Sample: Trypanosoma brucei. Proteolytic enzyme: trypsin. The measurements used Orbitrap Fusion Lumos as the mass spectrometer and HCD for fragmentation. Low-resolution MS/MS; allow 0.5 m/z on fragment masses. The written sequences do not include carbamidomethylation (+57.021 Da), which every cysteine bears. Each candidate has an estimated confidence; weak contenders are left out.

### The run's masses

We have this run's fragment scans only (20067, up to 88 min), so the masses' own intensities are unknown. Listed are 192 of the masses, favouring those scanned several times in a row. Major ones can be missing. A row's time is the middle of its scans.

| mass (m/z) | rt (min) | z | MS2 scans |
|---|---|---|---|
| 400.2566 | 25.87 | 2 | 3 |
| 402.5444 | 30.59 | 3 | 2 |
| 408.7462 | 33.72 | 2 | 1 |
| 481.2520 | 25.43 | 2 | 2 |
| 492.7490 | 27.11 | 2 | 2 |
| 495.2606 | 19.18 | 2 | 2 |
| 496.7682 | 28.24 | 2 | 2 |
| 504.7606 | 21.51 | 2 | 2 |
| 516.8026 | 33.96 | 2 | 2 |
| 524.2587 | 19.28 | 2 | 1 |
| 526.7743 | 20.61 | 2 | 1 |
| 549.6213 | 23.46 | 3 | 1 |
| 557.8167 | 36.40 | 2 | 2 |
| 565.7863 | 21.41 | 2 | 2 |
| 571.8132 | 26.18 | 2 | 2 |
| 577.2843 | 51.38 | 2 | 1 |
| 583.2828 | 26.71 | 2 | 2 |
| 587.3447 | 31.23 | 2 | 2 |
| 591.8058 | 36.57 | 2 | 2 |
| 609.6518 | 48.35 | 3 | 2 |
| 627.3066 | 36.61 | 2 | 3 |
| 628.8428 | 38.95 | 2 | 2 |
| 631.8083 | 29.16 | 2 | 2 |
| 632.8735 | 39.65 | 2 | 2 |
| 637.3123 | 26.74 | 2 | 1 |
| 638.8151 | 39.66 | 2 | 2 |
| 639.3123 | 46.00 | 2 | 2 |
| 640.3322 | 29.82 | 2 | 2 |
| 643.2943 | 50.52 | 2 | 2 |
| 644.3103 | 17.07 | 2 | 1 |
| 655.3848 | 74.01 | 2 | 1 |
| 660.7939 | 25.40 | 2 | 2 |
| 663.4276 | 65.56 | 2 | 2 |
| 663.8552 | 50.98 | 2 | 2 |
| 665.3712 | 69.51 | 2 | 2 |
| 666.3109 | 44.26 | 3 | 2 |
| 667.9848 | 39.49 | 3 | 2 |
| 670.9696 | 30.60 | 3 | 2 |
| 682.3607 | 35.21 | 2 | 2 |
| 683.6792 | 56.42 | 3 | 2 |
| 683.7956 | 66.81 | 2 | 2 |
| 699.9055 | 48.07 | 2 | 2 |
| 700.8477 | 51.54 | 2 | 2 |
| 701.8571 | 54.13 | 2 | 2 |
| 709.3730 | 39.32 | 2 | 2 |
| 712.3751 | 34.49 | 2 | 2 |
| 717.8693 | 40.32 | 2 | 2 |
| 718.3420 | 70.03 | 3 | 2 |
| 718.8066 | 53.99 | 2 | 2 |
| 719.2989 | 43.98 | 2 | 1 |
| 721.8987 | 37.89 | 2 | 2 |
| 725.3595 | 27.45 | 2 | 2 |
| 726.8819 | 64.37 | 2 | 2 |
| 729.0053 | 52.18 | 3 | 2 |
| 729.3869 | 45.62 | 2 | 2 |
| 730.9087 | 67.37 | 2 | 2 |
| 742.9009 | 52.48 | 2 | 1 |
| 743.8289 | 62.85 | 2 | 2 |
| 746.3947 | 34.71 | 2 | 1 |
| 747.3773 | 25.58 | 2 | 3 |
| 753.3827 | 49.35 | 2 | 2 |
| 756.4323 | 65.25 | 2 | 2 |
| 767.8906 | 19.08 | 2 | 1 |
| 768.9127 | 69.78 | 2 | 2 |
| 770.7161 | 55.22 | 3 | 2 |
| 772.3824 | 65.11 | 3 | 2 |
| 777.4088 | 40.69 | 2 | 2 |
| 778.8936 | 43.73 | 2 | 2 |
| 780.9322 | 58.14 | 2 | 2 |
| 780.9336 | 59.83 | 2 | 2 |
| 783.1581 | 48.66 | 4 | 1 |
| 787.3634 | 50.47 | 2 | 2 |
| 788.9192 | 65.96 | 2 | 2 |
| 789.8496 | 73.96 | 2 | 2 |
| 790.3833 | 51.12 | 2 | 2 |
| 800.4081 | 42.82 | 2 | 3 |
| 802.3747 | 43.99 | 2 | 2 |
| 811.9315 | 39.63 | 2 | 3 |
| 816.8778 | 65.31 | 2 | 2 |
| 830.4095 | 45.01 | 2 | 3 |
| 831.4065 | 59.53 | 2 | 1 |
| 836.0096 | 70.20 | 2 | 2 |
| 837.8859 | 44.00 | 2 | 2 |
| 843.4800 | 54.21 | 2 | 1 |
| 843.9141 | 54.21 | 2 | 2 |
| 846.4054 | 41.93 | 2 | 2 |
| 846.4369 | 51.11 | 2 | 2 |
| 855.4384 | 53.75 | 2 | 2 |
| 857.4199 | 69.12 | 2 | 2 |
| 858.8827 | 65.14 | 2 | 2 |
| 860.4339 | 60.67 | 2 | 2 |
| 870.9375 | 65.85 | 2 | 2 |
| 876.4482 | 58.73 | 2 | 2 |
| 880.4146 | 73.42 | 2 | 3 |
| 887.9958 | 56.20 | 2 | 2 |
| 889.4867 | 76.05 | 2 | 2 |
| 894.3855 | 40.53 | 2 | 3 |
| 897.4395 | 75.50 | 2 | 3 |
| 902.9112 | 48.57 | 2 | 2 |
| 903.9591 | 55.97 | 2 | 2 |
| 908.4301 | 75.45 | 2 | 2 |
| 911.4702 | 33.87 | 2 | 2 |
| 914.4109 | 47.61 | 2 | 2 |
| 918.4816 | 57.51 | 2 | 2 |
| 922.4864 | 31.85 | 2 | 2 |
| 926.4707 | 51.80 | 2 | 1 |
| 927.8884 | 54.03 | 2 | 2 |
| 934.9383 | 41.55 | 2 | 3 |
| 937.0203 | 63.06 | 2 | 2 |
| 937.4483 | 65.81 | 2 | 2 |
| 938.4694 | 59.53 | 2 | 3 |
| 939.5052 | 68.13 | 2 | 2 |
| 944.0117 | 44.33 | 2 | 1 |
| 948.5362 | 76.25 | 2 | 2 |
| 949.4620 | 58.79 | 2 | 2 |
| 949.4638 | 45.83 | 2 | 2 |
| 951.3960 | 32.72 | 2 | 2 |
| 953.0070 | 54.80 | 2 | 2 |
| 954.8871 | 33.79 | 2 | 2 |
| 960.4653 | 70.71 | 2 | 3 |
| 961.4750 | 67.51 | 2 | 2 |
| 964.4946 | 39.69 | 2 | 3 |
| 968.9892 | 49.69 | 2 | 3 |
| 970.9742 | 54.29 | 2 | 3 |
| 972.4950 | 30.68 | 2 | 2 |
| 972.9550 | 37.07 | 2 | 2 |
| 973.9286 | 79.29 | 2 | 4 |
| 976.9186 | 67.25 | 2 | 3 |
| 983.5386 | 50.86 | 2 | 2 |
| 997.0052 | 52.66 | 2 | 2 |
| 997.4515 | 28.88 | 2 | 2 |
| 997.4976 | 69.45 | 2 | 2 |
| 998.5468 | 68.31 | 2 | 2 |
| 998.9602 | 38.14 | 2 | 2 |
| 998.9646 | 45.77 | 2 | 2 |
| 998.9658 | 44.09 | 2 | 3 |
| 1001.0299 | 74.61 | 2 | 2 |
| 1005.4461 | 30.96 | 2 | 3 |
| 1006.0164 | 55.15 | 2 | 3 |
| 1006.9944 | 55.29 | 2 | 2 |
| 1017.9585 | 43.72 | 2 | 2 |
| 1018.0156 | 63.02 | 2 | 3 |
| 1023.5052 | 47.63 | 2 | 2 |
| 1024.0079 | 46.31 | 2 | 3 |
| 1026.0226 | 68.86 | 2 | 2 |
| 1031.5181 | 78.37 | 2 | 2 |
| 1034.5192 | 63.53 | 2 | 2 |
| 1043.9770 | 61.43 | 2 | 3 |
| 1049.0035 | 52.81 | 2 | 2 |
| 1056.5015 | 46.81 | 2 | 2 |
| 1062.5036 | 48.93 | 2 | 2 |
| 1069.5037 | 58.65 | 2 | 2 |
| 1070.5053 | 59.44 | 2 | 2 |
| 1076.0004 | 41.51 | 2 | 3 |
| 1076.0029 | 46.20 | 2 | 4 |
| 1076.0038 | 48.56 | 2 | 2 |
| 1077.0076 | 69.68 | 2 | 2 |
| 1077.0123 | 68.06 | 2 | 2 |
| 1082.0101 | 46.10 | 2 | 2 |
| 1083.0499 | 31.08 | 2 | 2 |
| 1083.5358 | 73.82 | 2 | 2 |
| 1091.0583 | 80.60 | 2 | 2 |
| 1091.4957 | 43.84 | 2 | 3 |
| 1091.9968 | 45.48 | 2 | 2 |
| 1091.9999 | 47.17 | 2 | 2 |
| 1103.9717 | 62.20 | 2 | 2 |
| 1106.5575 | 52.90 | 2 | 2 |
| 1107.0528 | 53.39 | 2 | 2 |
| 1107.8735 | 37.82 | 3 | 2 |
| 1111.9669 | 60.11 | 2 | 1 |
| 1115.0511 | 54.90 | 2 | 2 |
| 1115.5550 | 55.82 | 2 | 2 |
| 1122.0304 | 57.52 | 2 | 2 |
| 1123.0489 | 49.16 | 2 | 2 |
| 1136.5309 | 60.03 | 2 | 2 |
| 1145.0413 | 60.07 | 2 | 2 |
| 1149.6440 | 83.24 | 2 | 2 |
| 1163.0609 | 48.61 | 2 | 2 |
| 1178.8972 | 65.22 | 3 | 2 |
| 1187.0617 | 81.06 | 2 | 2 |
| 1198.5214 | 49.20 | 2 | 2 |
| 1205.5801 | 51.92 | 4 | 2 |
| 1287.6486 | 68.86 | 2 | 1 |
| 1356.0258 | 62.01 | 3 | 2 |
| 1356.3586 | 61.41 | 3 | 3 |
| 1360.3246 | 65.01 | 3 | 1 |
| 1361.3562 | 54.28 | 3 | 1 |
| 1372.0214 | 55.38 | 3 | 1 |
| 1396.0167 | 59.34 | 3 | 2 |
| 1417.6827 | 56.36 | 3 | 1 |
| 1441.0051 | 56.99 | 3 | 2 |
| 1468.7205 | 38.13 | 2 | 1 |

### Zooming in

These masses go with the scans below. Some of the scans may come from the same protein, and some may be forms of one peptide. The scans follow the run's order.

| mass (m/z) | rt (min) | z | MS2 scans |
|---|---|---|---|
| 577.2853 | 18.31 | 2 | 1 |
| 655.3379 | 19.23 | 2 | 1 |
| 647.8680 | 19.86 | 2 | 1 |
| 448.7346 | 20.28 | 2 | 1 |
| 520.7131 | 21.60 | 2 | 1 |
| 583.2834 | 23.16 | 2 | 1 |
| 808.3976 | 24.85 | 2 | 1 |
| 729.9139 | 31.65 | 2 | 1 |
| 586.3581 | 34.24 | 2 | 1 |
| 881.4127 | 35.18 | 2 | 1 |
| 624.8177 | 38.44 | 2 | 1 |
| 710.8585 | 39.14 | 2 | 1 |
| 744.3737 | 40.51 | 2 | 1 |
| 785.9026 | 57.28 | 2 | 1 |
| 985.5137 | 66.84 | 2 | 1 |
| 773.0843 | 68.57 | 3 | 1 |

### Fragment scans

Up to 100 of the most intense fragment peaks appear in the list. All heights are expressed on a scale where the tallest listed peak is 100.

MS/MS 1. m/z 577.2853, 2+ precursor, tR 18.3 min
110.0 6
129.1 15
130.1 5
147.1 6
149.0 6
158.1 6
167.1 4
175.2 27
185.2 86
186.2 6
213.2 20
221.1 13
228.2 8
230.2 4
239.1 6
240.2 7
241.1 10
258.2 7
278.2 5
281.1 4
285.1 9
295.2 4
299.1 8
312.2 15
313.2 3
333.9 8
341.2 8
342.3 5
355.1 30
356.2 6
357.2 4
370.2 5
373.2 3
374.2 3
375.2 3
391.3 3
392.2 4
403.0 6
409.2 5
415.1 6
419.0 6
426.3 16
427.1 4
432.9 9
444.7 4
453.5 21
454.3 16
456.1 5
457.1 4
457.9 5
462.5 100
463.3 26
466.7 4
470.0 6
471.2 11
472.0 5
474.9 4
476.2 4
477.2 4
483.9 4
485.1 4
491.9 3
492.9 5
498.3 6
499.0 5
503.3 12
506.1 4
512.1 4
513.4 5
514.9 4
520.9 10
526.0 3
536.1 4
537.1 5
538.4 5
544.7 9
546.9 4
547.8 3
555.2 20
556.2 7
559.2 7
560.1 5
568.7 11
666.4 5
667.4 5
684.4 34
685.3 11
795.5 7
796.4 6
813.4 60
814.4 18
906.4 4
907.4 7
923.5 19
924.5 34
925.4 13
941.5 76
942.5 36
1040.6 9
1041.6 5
Matches:
- LVQEEENHR - 0.99
Peaks accounted for:
imm. H: 110.0
y1-NH3: 158.1
y1: 175.2
a2: 185.2
b2: 213.2
y2-NH3: 295.2
y2: 312.2
b3: 341.2
y3: 426.3
y3 isotope: 427.1
y7(2+): 471.2
y8(2+): 520.9
y4: 555.2
y4 isotope: 556.2
y5-H2O: 666.4
y5: 684.4
y5 isotope: 685.3
y6-H2O: 795.5
y6: 813.4
y6 isotope: 814.4
y7-H2O: 923.5
y7-NH3: 924.5
y7-NH3 isotope: 925.4
y7: 941.5
y7 isotope: 942.5
y8: 1040.6
y8 isotope: 1041.6

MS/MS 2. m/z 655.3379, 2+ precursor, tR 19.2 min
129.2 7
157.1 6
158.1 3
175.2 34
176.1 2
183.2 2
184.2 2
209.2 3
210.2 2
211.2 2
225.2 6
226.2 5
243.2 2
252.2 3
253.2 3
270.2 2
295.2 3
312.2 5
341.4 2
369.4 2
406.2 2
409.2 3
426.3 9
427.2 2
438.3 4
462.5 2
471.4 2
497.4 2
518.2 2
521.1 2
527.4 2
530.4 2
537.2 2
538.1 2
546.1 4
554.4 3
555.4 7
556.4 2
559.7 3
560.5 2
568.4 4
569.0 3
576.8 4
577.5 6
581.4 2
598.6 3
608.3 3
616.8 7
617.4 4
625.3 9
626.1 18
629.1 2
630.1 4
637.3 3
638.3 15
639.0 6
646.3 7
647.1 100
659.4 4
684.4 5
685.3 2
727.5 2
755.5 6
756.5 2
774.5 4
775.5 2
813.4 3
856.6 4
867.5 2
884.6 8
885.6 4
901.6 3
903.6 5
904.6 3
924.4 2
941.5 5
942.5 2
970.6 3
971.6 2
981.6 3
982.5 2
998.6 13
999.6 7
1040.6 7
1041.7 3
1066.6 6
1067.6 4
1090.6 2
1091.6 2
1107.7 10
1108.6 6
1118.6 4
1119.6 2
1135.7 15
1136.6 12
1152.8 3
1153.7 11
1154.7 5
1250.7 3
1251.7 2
Against scan 1, this peptide measures about 156.11 Da heavier. Shared peaks include scan 1's y1, y2, y3, y4, y5, y6, y7 and y8. Moved by the same mass: that scan's b2 to 369.4 (b3 here), b3 to 497.4 (b4 here).
Matches:
- RLVQEEENHR - 0.99
Peaks accounted for:
a1: 129.2
y1: 175.2
b2-H2O: 252.2
y2-NH3: 295.2
y2: 312.2
a3: 341.4
b3: 369.4
y3: 426.3
y3 isotope: 427.2
b4: 497.4
y4: 555.4
y4 isotope: 556.4
y5: 684.4
y5 isotope: 685.3
a6: 727.5
b6: 755.5
b6 isotope: 756.5
y6: 813.4
a7: 856.6
b7: 884.6
b7 isotope: 885.6
y7-NH3: 924.4
y7: 941.5
y7 isotope: 942.5
a8: 970.6
b8-NH3: 981.6
b8-NH3 isotope: 982.5
b8: 998.6
b8 isotope: 999.6
y8: 1040.6
y8 isotope: 1041.7
a9: 1107.7
b9-NH3: 1118.6
b9-NH3 isotope: 1119.6
b9: 1135.7
y9: 1153.7
y9 isotope: 1154.7

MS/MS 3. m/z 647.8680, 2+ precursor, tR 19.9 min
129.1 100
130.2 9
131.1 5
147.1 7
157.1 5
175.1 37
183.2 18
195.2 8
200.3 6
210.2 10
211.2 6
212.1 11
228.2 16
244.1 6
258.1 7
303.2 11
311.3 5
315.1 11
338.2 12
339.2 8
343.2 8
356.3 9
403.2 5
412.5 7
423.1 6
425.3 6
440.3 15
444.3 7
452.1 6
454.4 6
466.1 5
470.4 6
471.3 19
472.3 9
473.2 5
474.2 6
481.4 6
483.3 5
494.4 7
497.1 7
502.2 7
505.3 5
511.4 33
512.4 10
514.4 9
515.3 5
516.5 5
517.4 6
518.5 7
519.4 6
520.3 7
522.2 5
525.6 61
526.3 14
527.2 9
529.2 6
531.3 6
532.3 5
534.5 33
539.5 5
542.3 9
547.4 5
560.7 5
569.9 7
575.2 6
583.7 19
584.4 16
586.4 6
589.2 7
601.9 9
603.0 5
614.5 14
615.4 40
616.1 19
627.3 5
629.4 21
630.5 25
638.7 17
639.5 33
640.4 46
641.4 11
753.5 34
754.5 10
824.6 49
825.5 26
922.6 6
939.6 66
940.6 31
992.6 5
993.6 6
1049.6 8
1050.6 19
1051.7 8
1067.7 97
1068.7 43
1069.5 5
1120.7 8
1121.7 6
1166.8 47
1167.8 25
Matches:
- KVQDAIEAHKR - 0.99
Peaks accounted for:
y1: 175.1
a2: 200.3
b2-H2O: 210.2
b2: 228.2
y2: 303.2
b3-H2O: 338.2
b3: 356.3
y3: 440.3
b4-NH3: 454.4
y8(2+): 470.4
b4: 471.3
y4-NH3: 494.4
y4: 511.4
y4 isotope: 512.4
a5: 514.4
y9(2+): 534.5
b5: 542.3
y5: 640.4
y5 isotope: 641.4
y6: 753.5
y6 isotope: 754.5
y7: 824.6
y7 isotope: 825.5
y8-NH3: 922.6
y8: 939.6
y8 isotope: 940.6
b9: 992.6
y9-H2O: 1049.6
y9-NH3: 1050.6
y9-NH3 isotope: 1051.7
y9: 1067.7
y9 isotope: 1068.7
b10: 1120.7
b10 isotope: 1121.7
y10: 1166.8
y10 isotope: 1167.8

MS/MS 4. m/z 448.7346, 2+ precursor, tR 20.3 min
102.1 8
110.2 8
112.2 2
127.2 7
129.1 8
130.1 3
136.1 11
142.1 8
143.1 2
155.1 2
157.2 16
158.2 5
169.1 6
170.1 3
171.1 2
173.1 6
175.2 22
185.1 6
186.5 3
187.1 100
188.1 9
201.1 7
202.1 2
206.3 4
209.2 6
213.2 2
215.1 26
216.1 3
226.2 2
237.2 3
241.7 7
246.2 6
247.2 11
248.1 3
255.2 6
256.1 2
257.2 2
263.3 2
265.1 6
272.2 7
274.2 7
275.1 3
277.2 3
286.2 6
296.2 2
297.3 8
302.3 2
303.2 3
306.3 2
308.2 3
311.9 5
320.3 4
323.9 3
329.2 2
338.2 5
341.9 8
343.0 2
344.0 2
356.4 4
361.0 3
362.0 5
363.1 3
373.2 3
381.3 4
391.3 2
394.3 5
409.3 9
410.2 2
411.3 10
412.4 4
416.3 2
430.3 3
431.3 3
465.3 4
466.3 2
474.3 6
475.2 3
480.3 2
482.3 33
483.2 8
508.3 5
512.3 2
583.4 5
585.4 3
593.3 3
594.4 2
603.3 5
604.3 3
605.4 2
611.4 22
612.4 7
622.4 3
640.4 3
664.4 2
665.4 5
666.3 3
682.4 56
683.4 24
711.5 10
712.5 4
Matches:
- DVAEAHVR - 0.99
Peaks accounted for:
imm. H: 110.2
y1-H2O: 157.2
y1: 175.2
a2: 187.1
b2: 215.1
y2: 274.2
b3: 286.2
y5-H2O(2+): 297.3
y3-NH3: 394.3
y3: 411.3
y3 isotope: 412.4
y4: 482.3
y4 isotope: 483.2
y5-H2O: 593.3
y5: 611.4
y5 isotope: 612.4
y6-H2O: 664.4
y6: 682.4
y6 isotope: 683.4

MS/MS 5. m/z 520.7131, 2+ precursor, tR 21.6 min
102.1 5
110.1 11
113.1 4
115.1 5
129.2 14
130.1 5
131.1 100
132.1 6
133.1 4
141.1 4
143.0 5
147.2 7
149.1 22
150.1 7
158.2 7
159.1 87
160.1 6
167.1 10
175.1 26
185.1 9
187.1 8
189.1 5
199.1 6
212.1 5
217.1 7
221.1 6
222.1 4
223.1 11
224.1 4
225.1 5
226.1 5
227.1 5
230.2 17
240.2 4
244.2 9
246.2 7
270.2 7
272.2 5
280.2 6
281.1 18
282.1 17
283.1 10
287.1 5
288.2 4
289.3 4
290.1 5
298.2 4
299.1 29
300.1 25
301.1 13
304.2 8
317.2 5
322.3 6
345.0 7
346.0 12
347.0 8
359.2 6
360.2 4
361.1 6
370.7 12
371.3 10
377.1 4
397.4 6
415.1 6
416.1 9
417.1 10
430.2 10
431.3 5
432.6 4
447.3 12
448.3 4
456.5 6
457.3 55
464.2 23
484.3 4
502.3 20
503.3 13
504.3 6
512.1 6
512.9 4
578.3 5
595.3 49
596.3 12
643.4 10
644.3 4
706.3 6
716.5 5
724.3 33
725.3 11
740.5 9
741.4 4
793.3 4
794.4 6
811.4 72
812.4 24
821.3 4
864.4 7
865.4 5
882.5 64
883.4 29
Matches:
- SAASEMCER - 0.99
Peaks accounted for:
a2: 131.1
b2-H2O: 141.1
y1-NH3: 158.2
b2: 159.1
y1: 175.1
b3-H2O: 212.1
b3: 230.2
y2-NH3: 287.1
b4-H2O: 299.1
y2: 304.2
b4: 317.2
y3-NH3: 447.3
y3-NH3 isotope: 448.3
y3: 464.2
y4-NH3: 578.3
y4: 595.3
y4 isotope: 596.3
y5-H2O: 706.3
y5: 724.3
y5 isotope: 725.3
y6-H2O: 793.3
y6-NH3: 794.4
y6: 811.4
y6 isotope: 812.4
y7-H2O: 864.4
y7: 882.5
y7 isotope: 883.4

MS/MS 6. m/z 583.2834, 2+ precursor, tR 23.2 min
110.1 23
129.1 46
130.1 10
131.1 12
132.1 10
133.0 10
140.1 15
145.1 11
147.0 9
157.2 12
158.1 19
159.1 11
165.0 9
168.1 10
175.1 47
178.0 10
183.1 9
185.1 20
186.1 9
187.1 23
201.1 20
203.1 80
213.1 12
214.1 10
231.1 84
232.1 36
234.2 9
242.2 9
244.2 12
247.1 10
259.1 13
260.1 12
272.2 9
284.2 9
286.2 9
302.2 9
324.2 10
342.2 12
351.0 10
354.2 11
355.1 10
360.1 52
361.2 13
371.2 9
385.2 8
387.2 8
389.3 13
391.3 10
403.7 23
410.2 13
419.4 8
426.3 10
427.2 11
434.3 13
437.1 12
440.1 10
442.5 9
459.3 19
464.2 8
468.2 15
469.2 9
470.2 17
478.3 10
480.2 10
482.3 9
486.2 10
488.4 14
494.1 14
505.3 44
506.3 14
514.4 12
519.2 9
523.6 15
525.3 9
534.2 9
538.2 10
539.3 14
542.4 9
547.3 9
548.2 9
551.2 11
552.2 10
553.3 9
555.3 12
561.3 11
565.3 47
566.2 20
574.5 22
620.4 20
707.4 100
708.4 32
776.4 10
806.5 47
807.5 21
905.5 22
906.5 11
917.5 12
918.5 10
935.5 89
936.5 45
Matches:
- TEEVSDAMKR - 0.99
Peaks accounted for:
y1-H2O: 157.2
y1: 175.1
a2: 203.1
b2-H2O: 213.1
b2: 231.1
y2-NH3: 286.2
b3-H2O: 342.2
b3: 360.1
b3 isotope: 361.2
y3: 434.3
b4: 459.3
y4-NH3: 488.4
y4: 505.3
y4 isotope: 506.3
prec-H2O(2+): 574.5
y5: 620.4
y6: 707.4
y6 isotope: 708.4
y7: 806.5
y7 isotope: 807.5
y8-H2O: 917.5
y8: 935.5
y8 isotope: 936.5

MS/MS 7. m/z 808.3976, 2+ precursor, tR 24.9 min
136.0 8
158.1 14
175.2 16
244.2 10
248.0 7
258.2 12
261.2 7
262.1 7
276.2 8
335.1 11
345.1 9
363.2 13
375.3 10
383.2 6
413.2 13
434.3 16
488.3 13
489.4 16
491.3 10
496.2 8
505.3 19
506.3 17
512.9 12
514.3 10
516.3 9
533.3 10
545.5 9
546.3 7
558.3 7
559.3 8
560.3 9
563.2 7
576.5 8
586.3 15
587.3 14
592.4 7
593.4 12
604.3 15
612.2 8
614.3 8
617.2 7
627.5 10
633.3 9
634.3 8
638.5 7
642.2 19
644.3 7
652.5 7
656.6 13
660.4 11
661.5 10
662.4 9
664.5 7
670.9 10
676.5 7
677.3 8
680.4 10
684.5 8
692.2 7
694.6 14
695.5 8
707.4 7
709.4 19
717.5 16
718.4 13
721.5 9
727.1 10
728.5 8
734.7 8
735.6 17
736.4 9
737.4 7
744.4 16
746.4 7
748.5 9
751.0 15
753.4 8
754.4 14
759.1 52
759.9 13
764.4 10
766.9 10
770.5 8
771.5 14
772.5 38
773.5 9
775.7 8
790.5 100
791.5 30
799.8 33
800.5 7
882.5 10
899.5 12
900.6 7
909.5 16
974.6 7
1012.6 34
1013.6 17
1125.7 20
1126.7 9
Matches:
- CSDKLLQEGATHEK - 0.99
Peaks accounted for:
b2: 248.0
y2-H2O: 258.2
y2: 276.2
a3: 335.1
b3-H2O: 345.1
b3: 363.2
y3: 413.2
b4: 491.3
y4-H2O: 496.2
y4: 514.3
a5: 576.5
b5-H2O: 586.3
b5: 604.3
y11(2+): 627.5
b6: 717.5
y13(2+): 728.5
y7-H2O: 753.4
y7-NH3: 754.4
y7: 771.5
prec-H2O(2+): 799.8
y8-NH3: 882.5
y8: 899.5
y8 isotope: 900.6
b8: 974.6
y9: 1012.6
y10: 1125.7
y10 isotope: 1126.7

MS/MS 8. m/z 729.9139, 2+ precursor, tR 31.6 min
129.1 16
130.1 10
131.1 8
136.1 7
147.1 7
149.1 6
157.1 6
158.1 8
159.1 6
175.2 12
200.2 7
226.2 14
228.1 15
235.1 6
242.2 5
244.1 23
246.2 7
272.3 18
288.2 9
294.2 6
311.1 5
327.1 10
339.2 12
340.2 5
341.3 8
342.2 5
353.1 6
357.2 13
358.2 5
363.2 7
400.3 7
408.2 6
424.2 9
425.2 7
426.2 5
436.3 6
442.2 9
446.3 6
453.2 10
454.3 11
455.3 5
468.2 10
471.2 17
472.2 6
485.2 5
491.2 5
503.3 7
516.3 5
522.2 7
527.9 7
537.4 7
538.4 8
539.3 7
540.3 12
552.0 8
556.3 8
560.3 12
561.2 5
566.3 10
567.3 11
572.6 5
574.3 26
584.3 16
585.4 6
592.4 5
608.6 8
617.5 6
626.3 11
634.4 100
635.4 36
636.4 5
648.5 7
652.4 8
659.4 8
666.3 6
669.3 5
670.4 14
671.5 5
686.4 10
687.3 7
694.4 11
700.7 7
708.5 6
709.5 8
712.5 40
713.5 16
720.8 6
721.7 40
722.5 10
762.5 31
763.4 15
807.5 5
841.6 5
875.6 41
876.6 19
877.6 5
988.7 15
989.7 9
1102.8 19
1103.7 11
Matches:
- ENLNILKPHQPR - 0.99
Peaks accounted for:
y1-H2O: 157.1
y1: 175.2
b2-H2O: 226.2
b2: 244.1
y2: 272.3
b3-H2O: 339.2
b3: 357.2
y3: 400.3
b4-H2O: 453.2
b4-NH3: 454.3
b4: 471.2
b4 isotope: 472.2
y4: 537.4
a5: 556.3
b5-H2O: 566.3
b5-NH3: 567.3
b5: 584.3
b5 isotope: 585.4
y10(2+): 608.6
y5-NH3: 617.5
y5: 634.4
y5 isotope: 635.4
y6: 762.5
y6 isotope: 763.4
b7-H2O: 807.5
y7: 875.6
y7 isotope: 876.6
y8: 988.7
y8 isotope: 989.7
y9: 1102.8
y9 isotope: 1103.7

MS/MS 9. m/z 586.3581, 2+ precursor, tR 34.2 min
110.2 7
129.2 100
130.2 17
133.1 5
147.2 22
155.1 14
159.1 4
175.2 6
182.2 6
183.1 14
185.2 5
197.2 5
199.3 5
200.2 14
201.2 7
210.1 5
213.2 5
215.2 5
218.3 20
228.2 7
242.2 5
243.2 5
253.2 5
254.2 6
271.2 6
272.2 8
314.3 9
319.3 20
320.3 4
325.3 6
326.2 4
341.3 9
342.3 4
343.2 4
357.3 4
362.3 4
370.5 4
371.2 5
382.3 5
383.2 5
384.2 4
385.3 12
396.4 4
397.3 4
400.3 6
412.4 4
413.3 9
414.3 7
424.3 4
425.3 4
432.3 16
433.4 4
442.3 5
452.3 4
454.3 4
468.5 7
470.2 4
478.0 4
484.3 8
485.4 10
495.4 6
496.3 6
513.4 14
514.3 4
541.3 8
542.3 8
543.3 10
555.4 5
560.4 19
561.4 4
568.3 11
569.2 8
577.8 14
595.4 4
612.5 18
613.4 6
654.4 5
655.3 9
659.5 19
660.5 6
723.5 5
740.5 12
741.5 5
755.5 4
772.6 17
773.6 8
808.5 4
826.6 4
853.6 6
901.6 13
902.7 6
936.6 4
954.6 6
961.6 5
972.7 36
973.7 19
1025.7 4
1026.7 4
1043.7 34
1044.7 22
Matches:
- KAAELVQLTAK - 0.99
Peaks accounted for:
y1-H2O: 129.2
y1: 147.2
b2-H2O: 182.2
b2-NH3: 183.1
b2: 200.2
y2: 218.3
a3: 243.2
b3-H2O: 253.2
b3-NH3: 254.2
b3: 271.2
y3: 319.3
b4-H2O: 382.3
b4: 400.3
y4: 432.3
y4 isotope: 433.4
a5: 485.4
b5-H2O: 495.4
b5-NH3: 496.3
b5: 513.4
b5 isotope: 514.3
y5-H2O: 542.3
y5-NH3: 543.3
y5: 560.4
y5 isotope: 561.4
prec-H2O(2+): 577.8
b6-NH3: 595.4
b6: 612.5
b6 isotope: 613.4
y6: 659.5
y6 isotope: 660.5
b7-NH3: 723.5
b7: 740.5
b7 isotope: 741.5
y7-NH3: 755.5
y7: 772.6
y7 isotope: 773.6
b8: 853.6
y8: 901.6
y8 isotope: 902.7
b9-H2O: 936.6
y9: 972.7
y9 isotope: 973.7
y10: 1043.7
y10 isotope: 1044.7

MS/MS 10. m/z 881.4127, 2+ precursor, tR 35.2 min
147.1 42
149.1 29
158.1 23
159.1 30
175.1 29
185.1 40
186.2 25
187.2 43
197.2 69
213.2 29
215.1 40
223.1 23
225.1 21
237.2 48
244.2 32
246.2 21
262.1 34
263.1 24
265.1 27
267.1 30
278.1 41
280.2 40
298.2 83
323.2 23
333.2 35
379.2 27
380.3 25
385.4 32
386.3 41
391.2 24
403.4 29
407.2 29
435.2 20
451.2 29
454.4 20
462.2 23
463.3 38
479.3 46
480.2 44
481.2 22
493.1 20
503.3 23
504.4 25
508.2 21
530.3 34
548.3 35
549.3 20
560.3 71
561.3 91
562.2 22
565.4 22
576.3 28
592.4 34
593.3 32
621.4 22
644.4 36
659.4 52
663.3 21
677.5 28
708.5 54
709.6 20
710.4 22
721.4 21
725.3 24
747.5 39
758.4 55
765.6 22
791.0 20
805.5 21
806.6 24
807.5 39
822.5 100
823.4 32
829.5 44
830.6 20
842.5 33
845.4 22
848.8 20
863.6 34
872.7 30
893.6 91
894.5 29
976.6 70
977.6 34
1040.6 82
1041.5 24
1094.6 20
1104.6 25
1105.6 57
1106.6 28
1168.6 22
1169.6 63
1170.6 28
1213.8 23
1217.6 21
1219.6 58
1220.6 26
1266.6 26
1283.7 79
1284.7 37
Matches:
- ITTYNEFANM(+15.99)GTQQK - 0.99
Peaks accounted for:
y1: 147.1
a2: 187.2
b2-H2O: 197.2
b2: 215.1
y3: 403.4
a4: 451.2
b4: 479.3
y4: 504.4
y5: 561.3
y5 isotope: 562.2
a5: 565.4
b5-NH3: 576.3
y6: 708.5
y6 isotope: 709.6
y7-NH3: 805.5
y7: 822.5
y7 isotope: 823.4
prec-H2O(2+): 872.7
y8: 893.6
y8 isotope: 894.5
y9: 1040.6
y9 isotope: 1041.5
y10: 1169.6
y10 isotope: 1170.6
y11-NH3: 1266.6
y11: 1283.7
y11 isotope: 1284.7

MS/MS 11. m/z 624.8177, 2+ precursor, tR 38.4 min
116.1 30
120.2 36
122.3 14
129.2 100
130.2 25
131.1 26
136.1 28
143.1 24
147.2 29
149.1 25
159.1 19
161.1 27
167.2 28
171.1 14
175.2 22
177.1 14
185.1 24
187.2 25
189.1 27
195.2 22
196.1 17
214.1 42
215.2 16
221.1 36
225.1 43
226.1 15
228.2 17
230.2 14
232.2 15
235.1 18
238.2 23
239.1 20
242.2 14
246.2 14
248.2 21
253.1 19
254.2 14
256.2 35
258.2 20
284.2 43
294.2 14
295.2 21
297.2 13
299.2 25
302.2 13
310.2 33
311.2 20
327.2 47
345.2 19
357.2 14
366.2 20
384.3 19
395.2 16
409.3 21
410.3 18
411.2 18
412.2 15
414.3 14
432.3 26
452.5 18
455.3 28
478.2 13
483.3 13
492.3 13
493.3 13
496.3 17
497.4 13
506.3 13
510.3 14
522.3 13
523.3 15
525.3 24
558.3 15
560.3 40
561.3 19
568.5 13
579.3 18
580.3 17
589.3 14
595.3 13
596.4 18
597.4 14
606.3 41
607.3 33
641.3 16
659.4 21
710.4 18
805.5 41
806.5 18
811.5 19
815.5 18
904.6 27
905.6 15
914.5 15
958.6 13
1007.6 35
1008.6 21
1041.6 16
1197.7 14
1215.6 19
Matches: no confident match

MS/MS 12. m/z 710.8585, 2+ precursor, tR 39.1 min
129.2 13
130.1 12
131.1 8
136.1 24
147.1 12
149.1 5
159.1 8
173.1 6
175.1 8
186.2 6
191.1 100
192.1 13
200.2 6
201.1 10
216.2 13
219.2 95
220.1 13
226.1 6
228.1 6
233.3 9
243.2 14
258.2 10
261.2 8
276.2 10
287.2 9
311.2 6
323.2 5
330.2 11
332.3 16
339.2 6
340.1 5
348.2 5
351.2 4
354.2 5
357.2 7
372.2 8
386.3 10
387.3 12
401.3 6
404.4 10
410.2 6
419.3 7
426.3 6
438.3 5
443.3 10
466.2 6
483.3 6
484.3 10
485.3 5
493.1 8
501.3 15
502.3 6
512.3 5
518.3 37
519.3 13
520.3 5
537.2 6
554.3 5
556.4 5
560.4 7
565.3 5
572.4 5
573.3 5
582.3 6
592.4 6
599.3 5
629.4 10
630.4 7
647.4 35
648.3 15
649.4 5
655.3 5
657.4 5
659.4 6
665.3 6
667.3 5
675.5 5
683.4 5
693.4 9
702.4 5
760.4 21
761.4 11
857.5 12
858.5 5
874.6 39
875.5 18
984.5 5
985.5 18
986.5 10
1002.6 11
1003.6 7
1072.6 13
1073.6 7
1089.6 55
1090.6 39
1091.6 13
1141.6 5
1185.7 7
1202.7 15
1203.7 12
Matches:
- AFLSQNLENQEK - 0.99
Peaks accounted for:
y1-H2O: 129.2
y1: 147.1
a2: 191.1
b2-H2O: 201.1
b2: 219.2
y2-H2O: 258.2
y2: 276.2
b3: 332.3
y3-H2O: 386.3
y3-NH3: 387.3
b4-H2O: 401.3
y3: 404.4
b4: 419.3
y4-NH3: 501.3
y4-NH3 isotope: 502.3
y4: 518.3
y5-H2O: 629.4
y5: 647.4
y5 isotope: 648.3
y11(2+): 675.5
y6: 760.4
y6 isotope: 761.4
y7: 874.6
y7 isotope: 875.5
y8-H2O: 984.5
y8-NH3: 985.5
y8-NH3 isotope: 986.5
y8: 1002.6
y8 isotope: 1003.6
y9-NH3: 1072.6
y9-NH3 isotope: 1073.6
y9: 1089.6
y9 isotope: 1090.6
y10-NH3: 1185.7
y10: 1202.7
y10 isotope: 1203.7

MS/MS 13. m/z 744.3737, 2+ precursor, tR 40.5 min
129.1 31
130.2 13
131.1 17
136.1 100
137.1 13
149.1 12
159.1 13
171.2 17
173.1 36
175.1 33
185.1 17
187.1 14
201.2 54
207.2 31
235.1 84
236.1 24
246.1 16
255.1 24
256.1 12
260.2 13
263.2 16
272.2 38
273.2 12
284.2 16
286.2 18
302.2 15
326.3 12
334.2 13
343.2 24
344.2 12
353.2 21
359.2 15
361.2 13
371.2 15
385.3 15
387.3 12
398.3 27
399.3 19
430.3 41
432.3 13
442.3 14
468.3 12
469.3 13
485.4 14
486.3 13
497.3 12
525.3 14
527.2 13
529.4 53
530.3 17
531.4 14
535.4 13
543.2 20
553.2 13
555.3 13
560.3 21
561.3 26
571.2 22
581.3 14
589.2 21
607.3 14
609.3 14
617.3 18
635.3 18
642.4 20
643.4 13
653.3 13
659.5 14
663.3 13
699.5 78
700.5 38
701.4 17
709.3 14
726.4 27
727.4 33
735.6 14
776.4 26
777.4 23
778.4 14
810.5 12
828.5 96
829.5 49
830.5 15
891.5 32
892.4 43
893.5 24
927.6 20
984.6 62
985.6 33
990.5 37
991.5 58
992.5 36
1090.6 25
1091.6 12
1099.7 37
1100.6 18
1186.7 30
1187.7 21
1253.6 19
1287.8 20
Matches:
- AETSDGVEGIVSAPR - 0.99
Peaks accounted for:
a2: 173.1
y1: 175.1
b2: 201.2
y2: 272.2
b3-H2O: 284.2
b3: 302.2
y3: 343.2
a4: 361.2
b4-H2O: 371.2
y4: 430.3
y5: 529.4
y5 isotope: 530.3
b6-H2O: 543.2
b6: 561.3
y6: 642.4
y7: 699.5
y7 isotope: 700.5
prec-H2O(2+): 735.6
y8-H2O: 810.5
y8: 828.5
y8 isotope: 829.5
y9: 927.6
y10: 984.6
y10 isotope: 985.6
y11: 1099.7
y11 isotope: 1100.6
y12: 1186.7
y12 isotope: 1187.7
y13: 1287.8

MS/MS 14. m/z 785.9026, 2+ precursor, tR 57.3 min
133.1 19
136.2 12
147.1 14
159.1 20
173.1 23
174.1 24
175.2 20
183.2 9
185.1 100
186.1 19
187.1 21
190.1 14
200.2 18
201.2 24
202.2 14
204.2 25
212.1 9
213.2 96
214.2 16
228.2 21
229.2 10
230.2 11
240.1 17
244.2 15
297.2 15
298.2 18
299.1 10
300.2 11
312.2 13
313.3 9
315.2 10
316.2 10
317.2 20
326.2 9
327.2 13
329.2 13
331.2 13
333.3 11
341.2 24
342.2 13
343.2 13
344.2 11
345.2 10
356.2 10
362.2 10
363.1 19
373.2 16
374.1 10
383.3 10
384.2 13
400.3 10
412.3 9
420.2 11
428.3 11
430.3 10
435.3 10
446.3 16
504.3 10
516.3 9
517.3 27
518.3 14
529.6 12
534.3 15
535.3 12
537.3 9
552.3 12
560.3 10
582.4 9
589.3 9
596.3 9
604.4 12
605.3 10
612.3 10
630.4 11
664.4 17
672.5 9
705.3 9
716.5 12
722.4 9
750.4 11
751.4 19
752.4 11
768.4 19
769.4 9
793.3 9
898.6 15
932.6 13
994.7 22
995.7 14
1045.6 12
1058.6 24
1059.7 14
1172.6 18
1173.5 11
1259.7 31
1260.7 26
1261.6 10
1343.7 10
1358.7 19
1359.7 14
Matches:
- VIVSGGCFSFAEIGK - 0.99
Peaks accounted for:
y1: 147.1
a2: 185.1
y2-NH3: 187.1
y2: 204.2
b2: 213.2
y3-NH3: 300.2
b3: 312.2
y3: 317.2
y4-H2O or a5: 428.3
y4: 446.3
y5: 517.3
y12(2+): 630.4
y6: 664.4
y7: 751.4
y7 isotope: 752.4
y8: 898.6
y9: 1058.6
y9 isotope: 1059.7
y11: 1172.6
y11 isotope: 1173.5
y12: 1259.7
y12 isotope: 1260.7
y13: 1358.7
y13 isotope: 1359.7

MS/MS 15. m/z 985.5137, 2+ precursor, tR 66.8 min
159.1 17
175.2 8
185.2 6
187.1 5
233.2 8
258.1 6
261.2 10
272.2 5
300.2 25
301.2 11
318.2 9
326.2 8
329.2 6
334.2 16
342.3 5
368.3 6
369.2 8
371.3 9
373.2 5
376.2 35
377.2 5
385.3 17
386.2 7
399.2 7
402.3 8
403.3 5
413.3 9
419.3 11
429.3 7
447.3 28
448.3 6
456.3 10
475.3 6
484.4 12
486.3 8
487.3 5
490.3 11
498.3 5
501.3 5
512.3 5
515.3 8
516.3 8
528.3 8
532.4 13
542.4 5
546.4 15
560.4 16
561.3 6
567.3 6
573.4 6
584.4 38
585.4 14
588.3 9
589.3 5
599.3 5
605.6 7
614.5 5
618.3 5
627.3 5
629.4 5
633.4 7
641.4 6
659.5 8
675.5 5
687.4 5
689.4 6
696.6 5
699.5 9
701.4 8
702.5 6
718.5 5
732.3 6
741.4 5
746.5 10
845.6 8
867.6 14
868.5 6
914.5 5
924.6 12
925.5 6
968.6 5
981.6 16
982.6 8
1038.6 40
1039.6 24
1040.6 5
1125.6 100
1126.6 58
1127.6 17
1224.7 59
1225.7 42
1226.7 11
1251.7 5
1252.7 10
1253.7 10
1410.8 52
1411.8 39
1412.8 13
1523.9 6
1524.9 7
Matches:
- LFDALWVSGGGPADQAPLR - 0.99
Peaks accounted for:
imm. W: 159.1
y1: 175.2
a2: 233.2
b2: 261.2
y3-NH3: 368.3
b3: 376.2
b3 isotope: 377.2
y3: 385.3
a4: 419.3
b4-H2O: 429.3
b4: 447.3
b4 isotope: 448.3
y4: 456.3
a5: 532.4
b5-H2O: 542.4
b5: 560.4
b5 isotope: 561.3
y5-NH3: 567.3
y5: 584.4
y5 isotope: 585.4
y6: 699.5
a6: 718.5
b6: 746.5
b7: 845.6
y8: 867.6
y8 isotope: 868.5
b8-H2O: 914.5
y9: 924.6
y9 isotope: 925.5
y10: 981.6
y10 isotope: 982.6
y11: 1038.6
y11 isotope: 1039.6
y12: 1125.6
y12 isotope: 1126.6
y13: 1224.7
y13 isotope: 1225.7
y14: 1410.8
y14 isotope: 1411.8
y15: 1523.9
y15 isotope: 1524.9

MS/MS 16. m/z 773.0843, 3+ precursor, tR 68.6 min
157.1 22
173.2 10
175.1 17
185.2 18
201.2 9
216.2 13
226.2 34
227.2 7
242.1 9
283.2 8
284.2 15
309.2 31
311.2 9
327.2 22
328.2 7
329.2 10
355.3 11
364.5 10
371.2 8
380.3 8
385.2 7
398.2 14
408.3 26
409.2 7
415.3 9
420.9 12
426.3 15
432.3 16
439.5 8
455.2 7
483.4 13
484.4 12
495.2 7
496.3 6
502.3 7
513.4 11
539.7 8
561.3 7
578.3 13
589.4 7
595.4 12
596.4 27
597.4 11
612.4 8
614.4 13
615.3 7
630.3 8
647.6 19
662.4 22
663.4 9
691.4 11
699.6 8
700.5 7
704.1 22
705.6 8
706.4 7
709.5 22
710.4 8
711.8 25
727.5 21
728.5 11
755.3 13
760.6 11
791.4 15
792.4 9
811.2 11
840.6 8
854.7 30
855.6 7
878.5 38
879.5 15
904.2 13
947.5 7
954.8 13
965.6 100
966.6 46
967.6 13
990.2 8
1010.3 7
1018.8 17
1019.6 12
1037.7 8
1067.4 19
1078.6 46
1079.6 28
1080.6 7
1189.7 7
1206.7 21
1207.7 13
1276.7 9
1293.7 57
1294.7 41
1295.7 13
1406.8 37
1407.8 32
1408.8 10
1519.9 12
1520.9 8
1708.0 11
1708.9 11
Matches:
- IAPGATVSTILSQLSSETEKER - 0.99
Peaks accounted for:
y1-H2O or a2: 157.1
y1: 175.1
b2: 185.2
y3-NH3: 415.3
y3: 432.3
y8(2+) or a6: 483.4
y4: 561.3
y11(2+): 647.6
y5: 662.4
y5 isotope: 663.4
y12(2+): 704.1
y13(2+): 760.6
y6: 791.4
y6 isotope: 792.4
y14(2+): 811.2
y15(2+): 854.7
y7: 878.5
y7 isotope: 879.5
y16(2+): 904.2
y8-H2O: 947.5
y17(2+): 954.8
y8: 965.6
y8 isotope: 966.6
y18(2+): 990.2
y19(2+): 1018.8
y20(2+): 1067.4
y9: 1078.6
y9 isotope: 1079.6
y10-NH3: 1189.7
y10: 1206.7
y10 isotope: 1207.7
y11-NH3: 1276.7
y11: 1293.7
y11 isotope: 1294.7
y12: 1406.8
y12 isotope: 1407.8
y13: 1519.9
y13 isotope: 1520.9
y15: 1708.0
y15 isotope: 1708.9

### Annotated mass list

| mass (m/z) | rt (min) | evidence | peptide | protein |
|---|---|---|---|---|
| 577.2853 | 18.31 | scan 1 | LVQEEENHR | Paraflagellar rod component, putative (Q382I7) |
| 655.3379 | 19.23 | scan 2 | RLVQEEENHR | Paraflagellar rod component, putative (Q382I7) |
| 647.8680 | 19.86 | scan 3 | KVQDAIEAHKR | Paraflagellar rod component, putative (Q382I7) |
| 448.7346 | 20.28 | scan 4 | DVAEAHVR | Tb04.2L9.850 |
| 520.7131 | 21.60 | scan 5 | SAASEMCER | Paraflagellar rod component, putative (Q382I7) |
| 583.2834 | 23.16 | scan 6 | TEEVSDAMKR | Tb04.2L9.850 |
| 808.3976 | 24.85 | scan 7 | CSDKLLQEGATHEK | Paraflagellar rod component, putative (Q382I7) |
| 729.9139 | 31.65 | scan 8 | ENLNILKPHQPR | Paraflagellar rod component, putative (Q382I7) |
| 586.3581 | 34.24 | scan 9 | KAAELVQLTAK | Paraflagellar rod component, putative (Q382I7) |
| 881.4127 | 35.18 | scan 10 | ITTYNEFANM(+15.99)GTQQK | Paraflagellar rod component, putative (Q382I7) |
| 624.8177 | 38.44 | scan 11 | unknown | - |
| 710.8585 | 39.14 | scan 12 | AFLSQNLENQEK | Paraflagellar rod component, putative (Q382I7) |
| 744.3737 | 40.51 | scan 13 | AETSDGVEGIVSAPR | Tb07.27E10.260 |
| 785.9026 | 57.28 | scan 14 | VIVSGGCFSFAEIGK | Tb04.2L9.850 |
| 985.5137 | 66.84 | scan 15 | LFDALWVSGGGPADQAPLR | Tb07.27E10.260 |
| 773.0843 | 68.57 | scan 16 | IAPGATVSTILSQLSSETEKER | Tb04.2L9.850 |

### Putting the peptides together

- Scans 1, 2, 3, 5, 7, 8, 9, 10 and 12: 9 peptides of Paraflagellar rod component, putative (Tb11.01.5100, Q382I7). These scans cover residues 19-28, 67-75, 140-151, 193-203, 237-248, 286-299, 332-342 and 361-375 of its 592 residues.
- Scans 4, 6, 14 and 16: 4 peptides of NAD-dependent epimerase/dehydratase domain-containing protein (Tb04.2L9.850, Q581S7). These scans cover residues 101-122, 320-329, 355-362 and 374-388 of its 508 residues.
- Scans 13 and 15: 2 peptides of Uncharacterized protein (Tb07.27E10.260, Q57ZI4). These scans cover residues 795-809 and 888-906 of its 973 residues.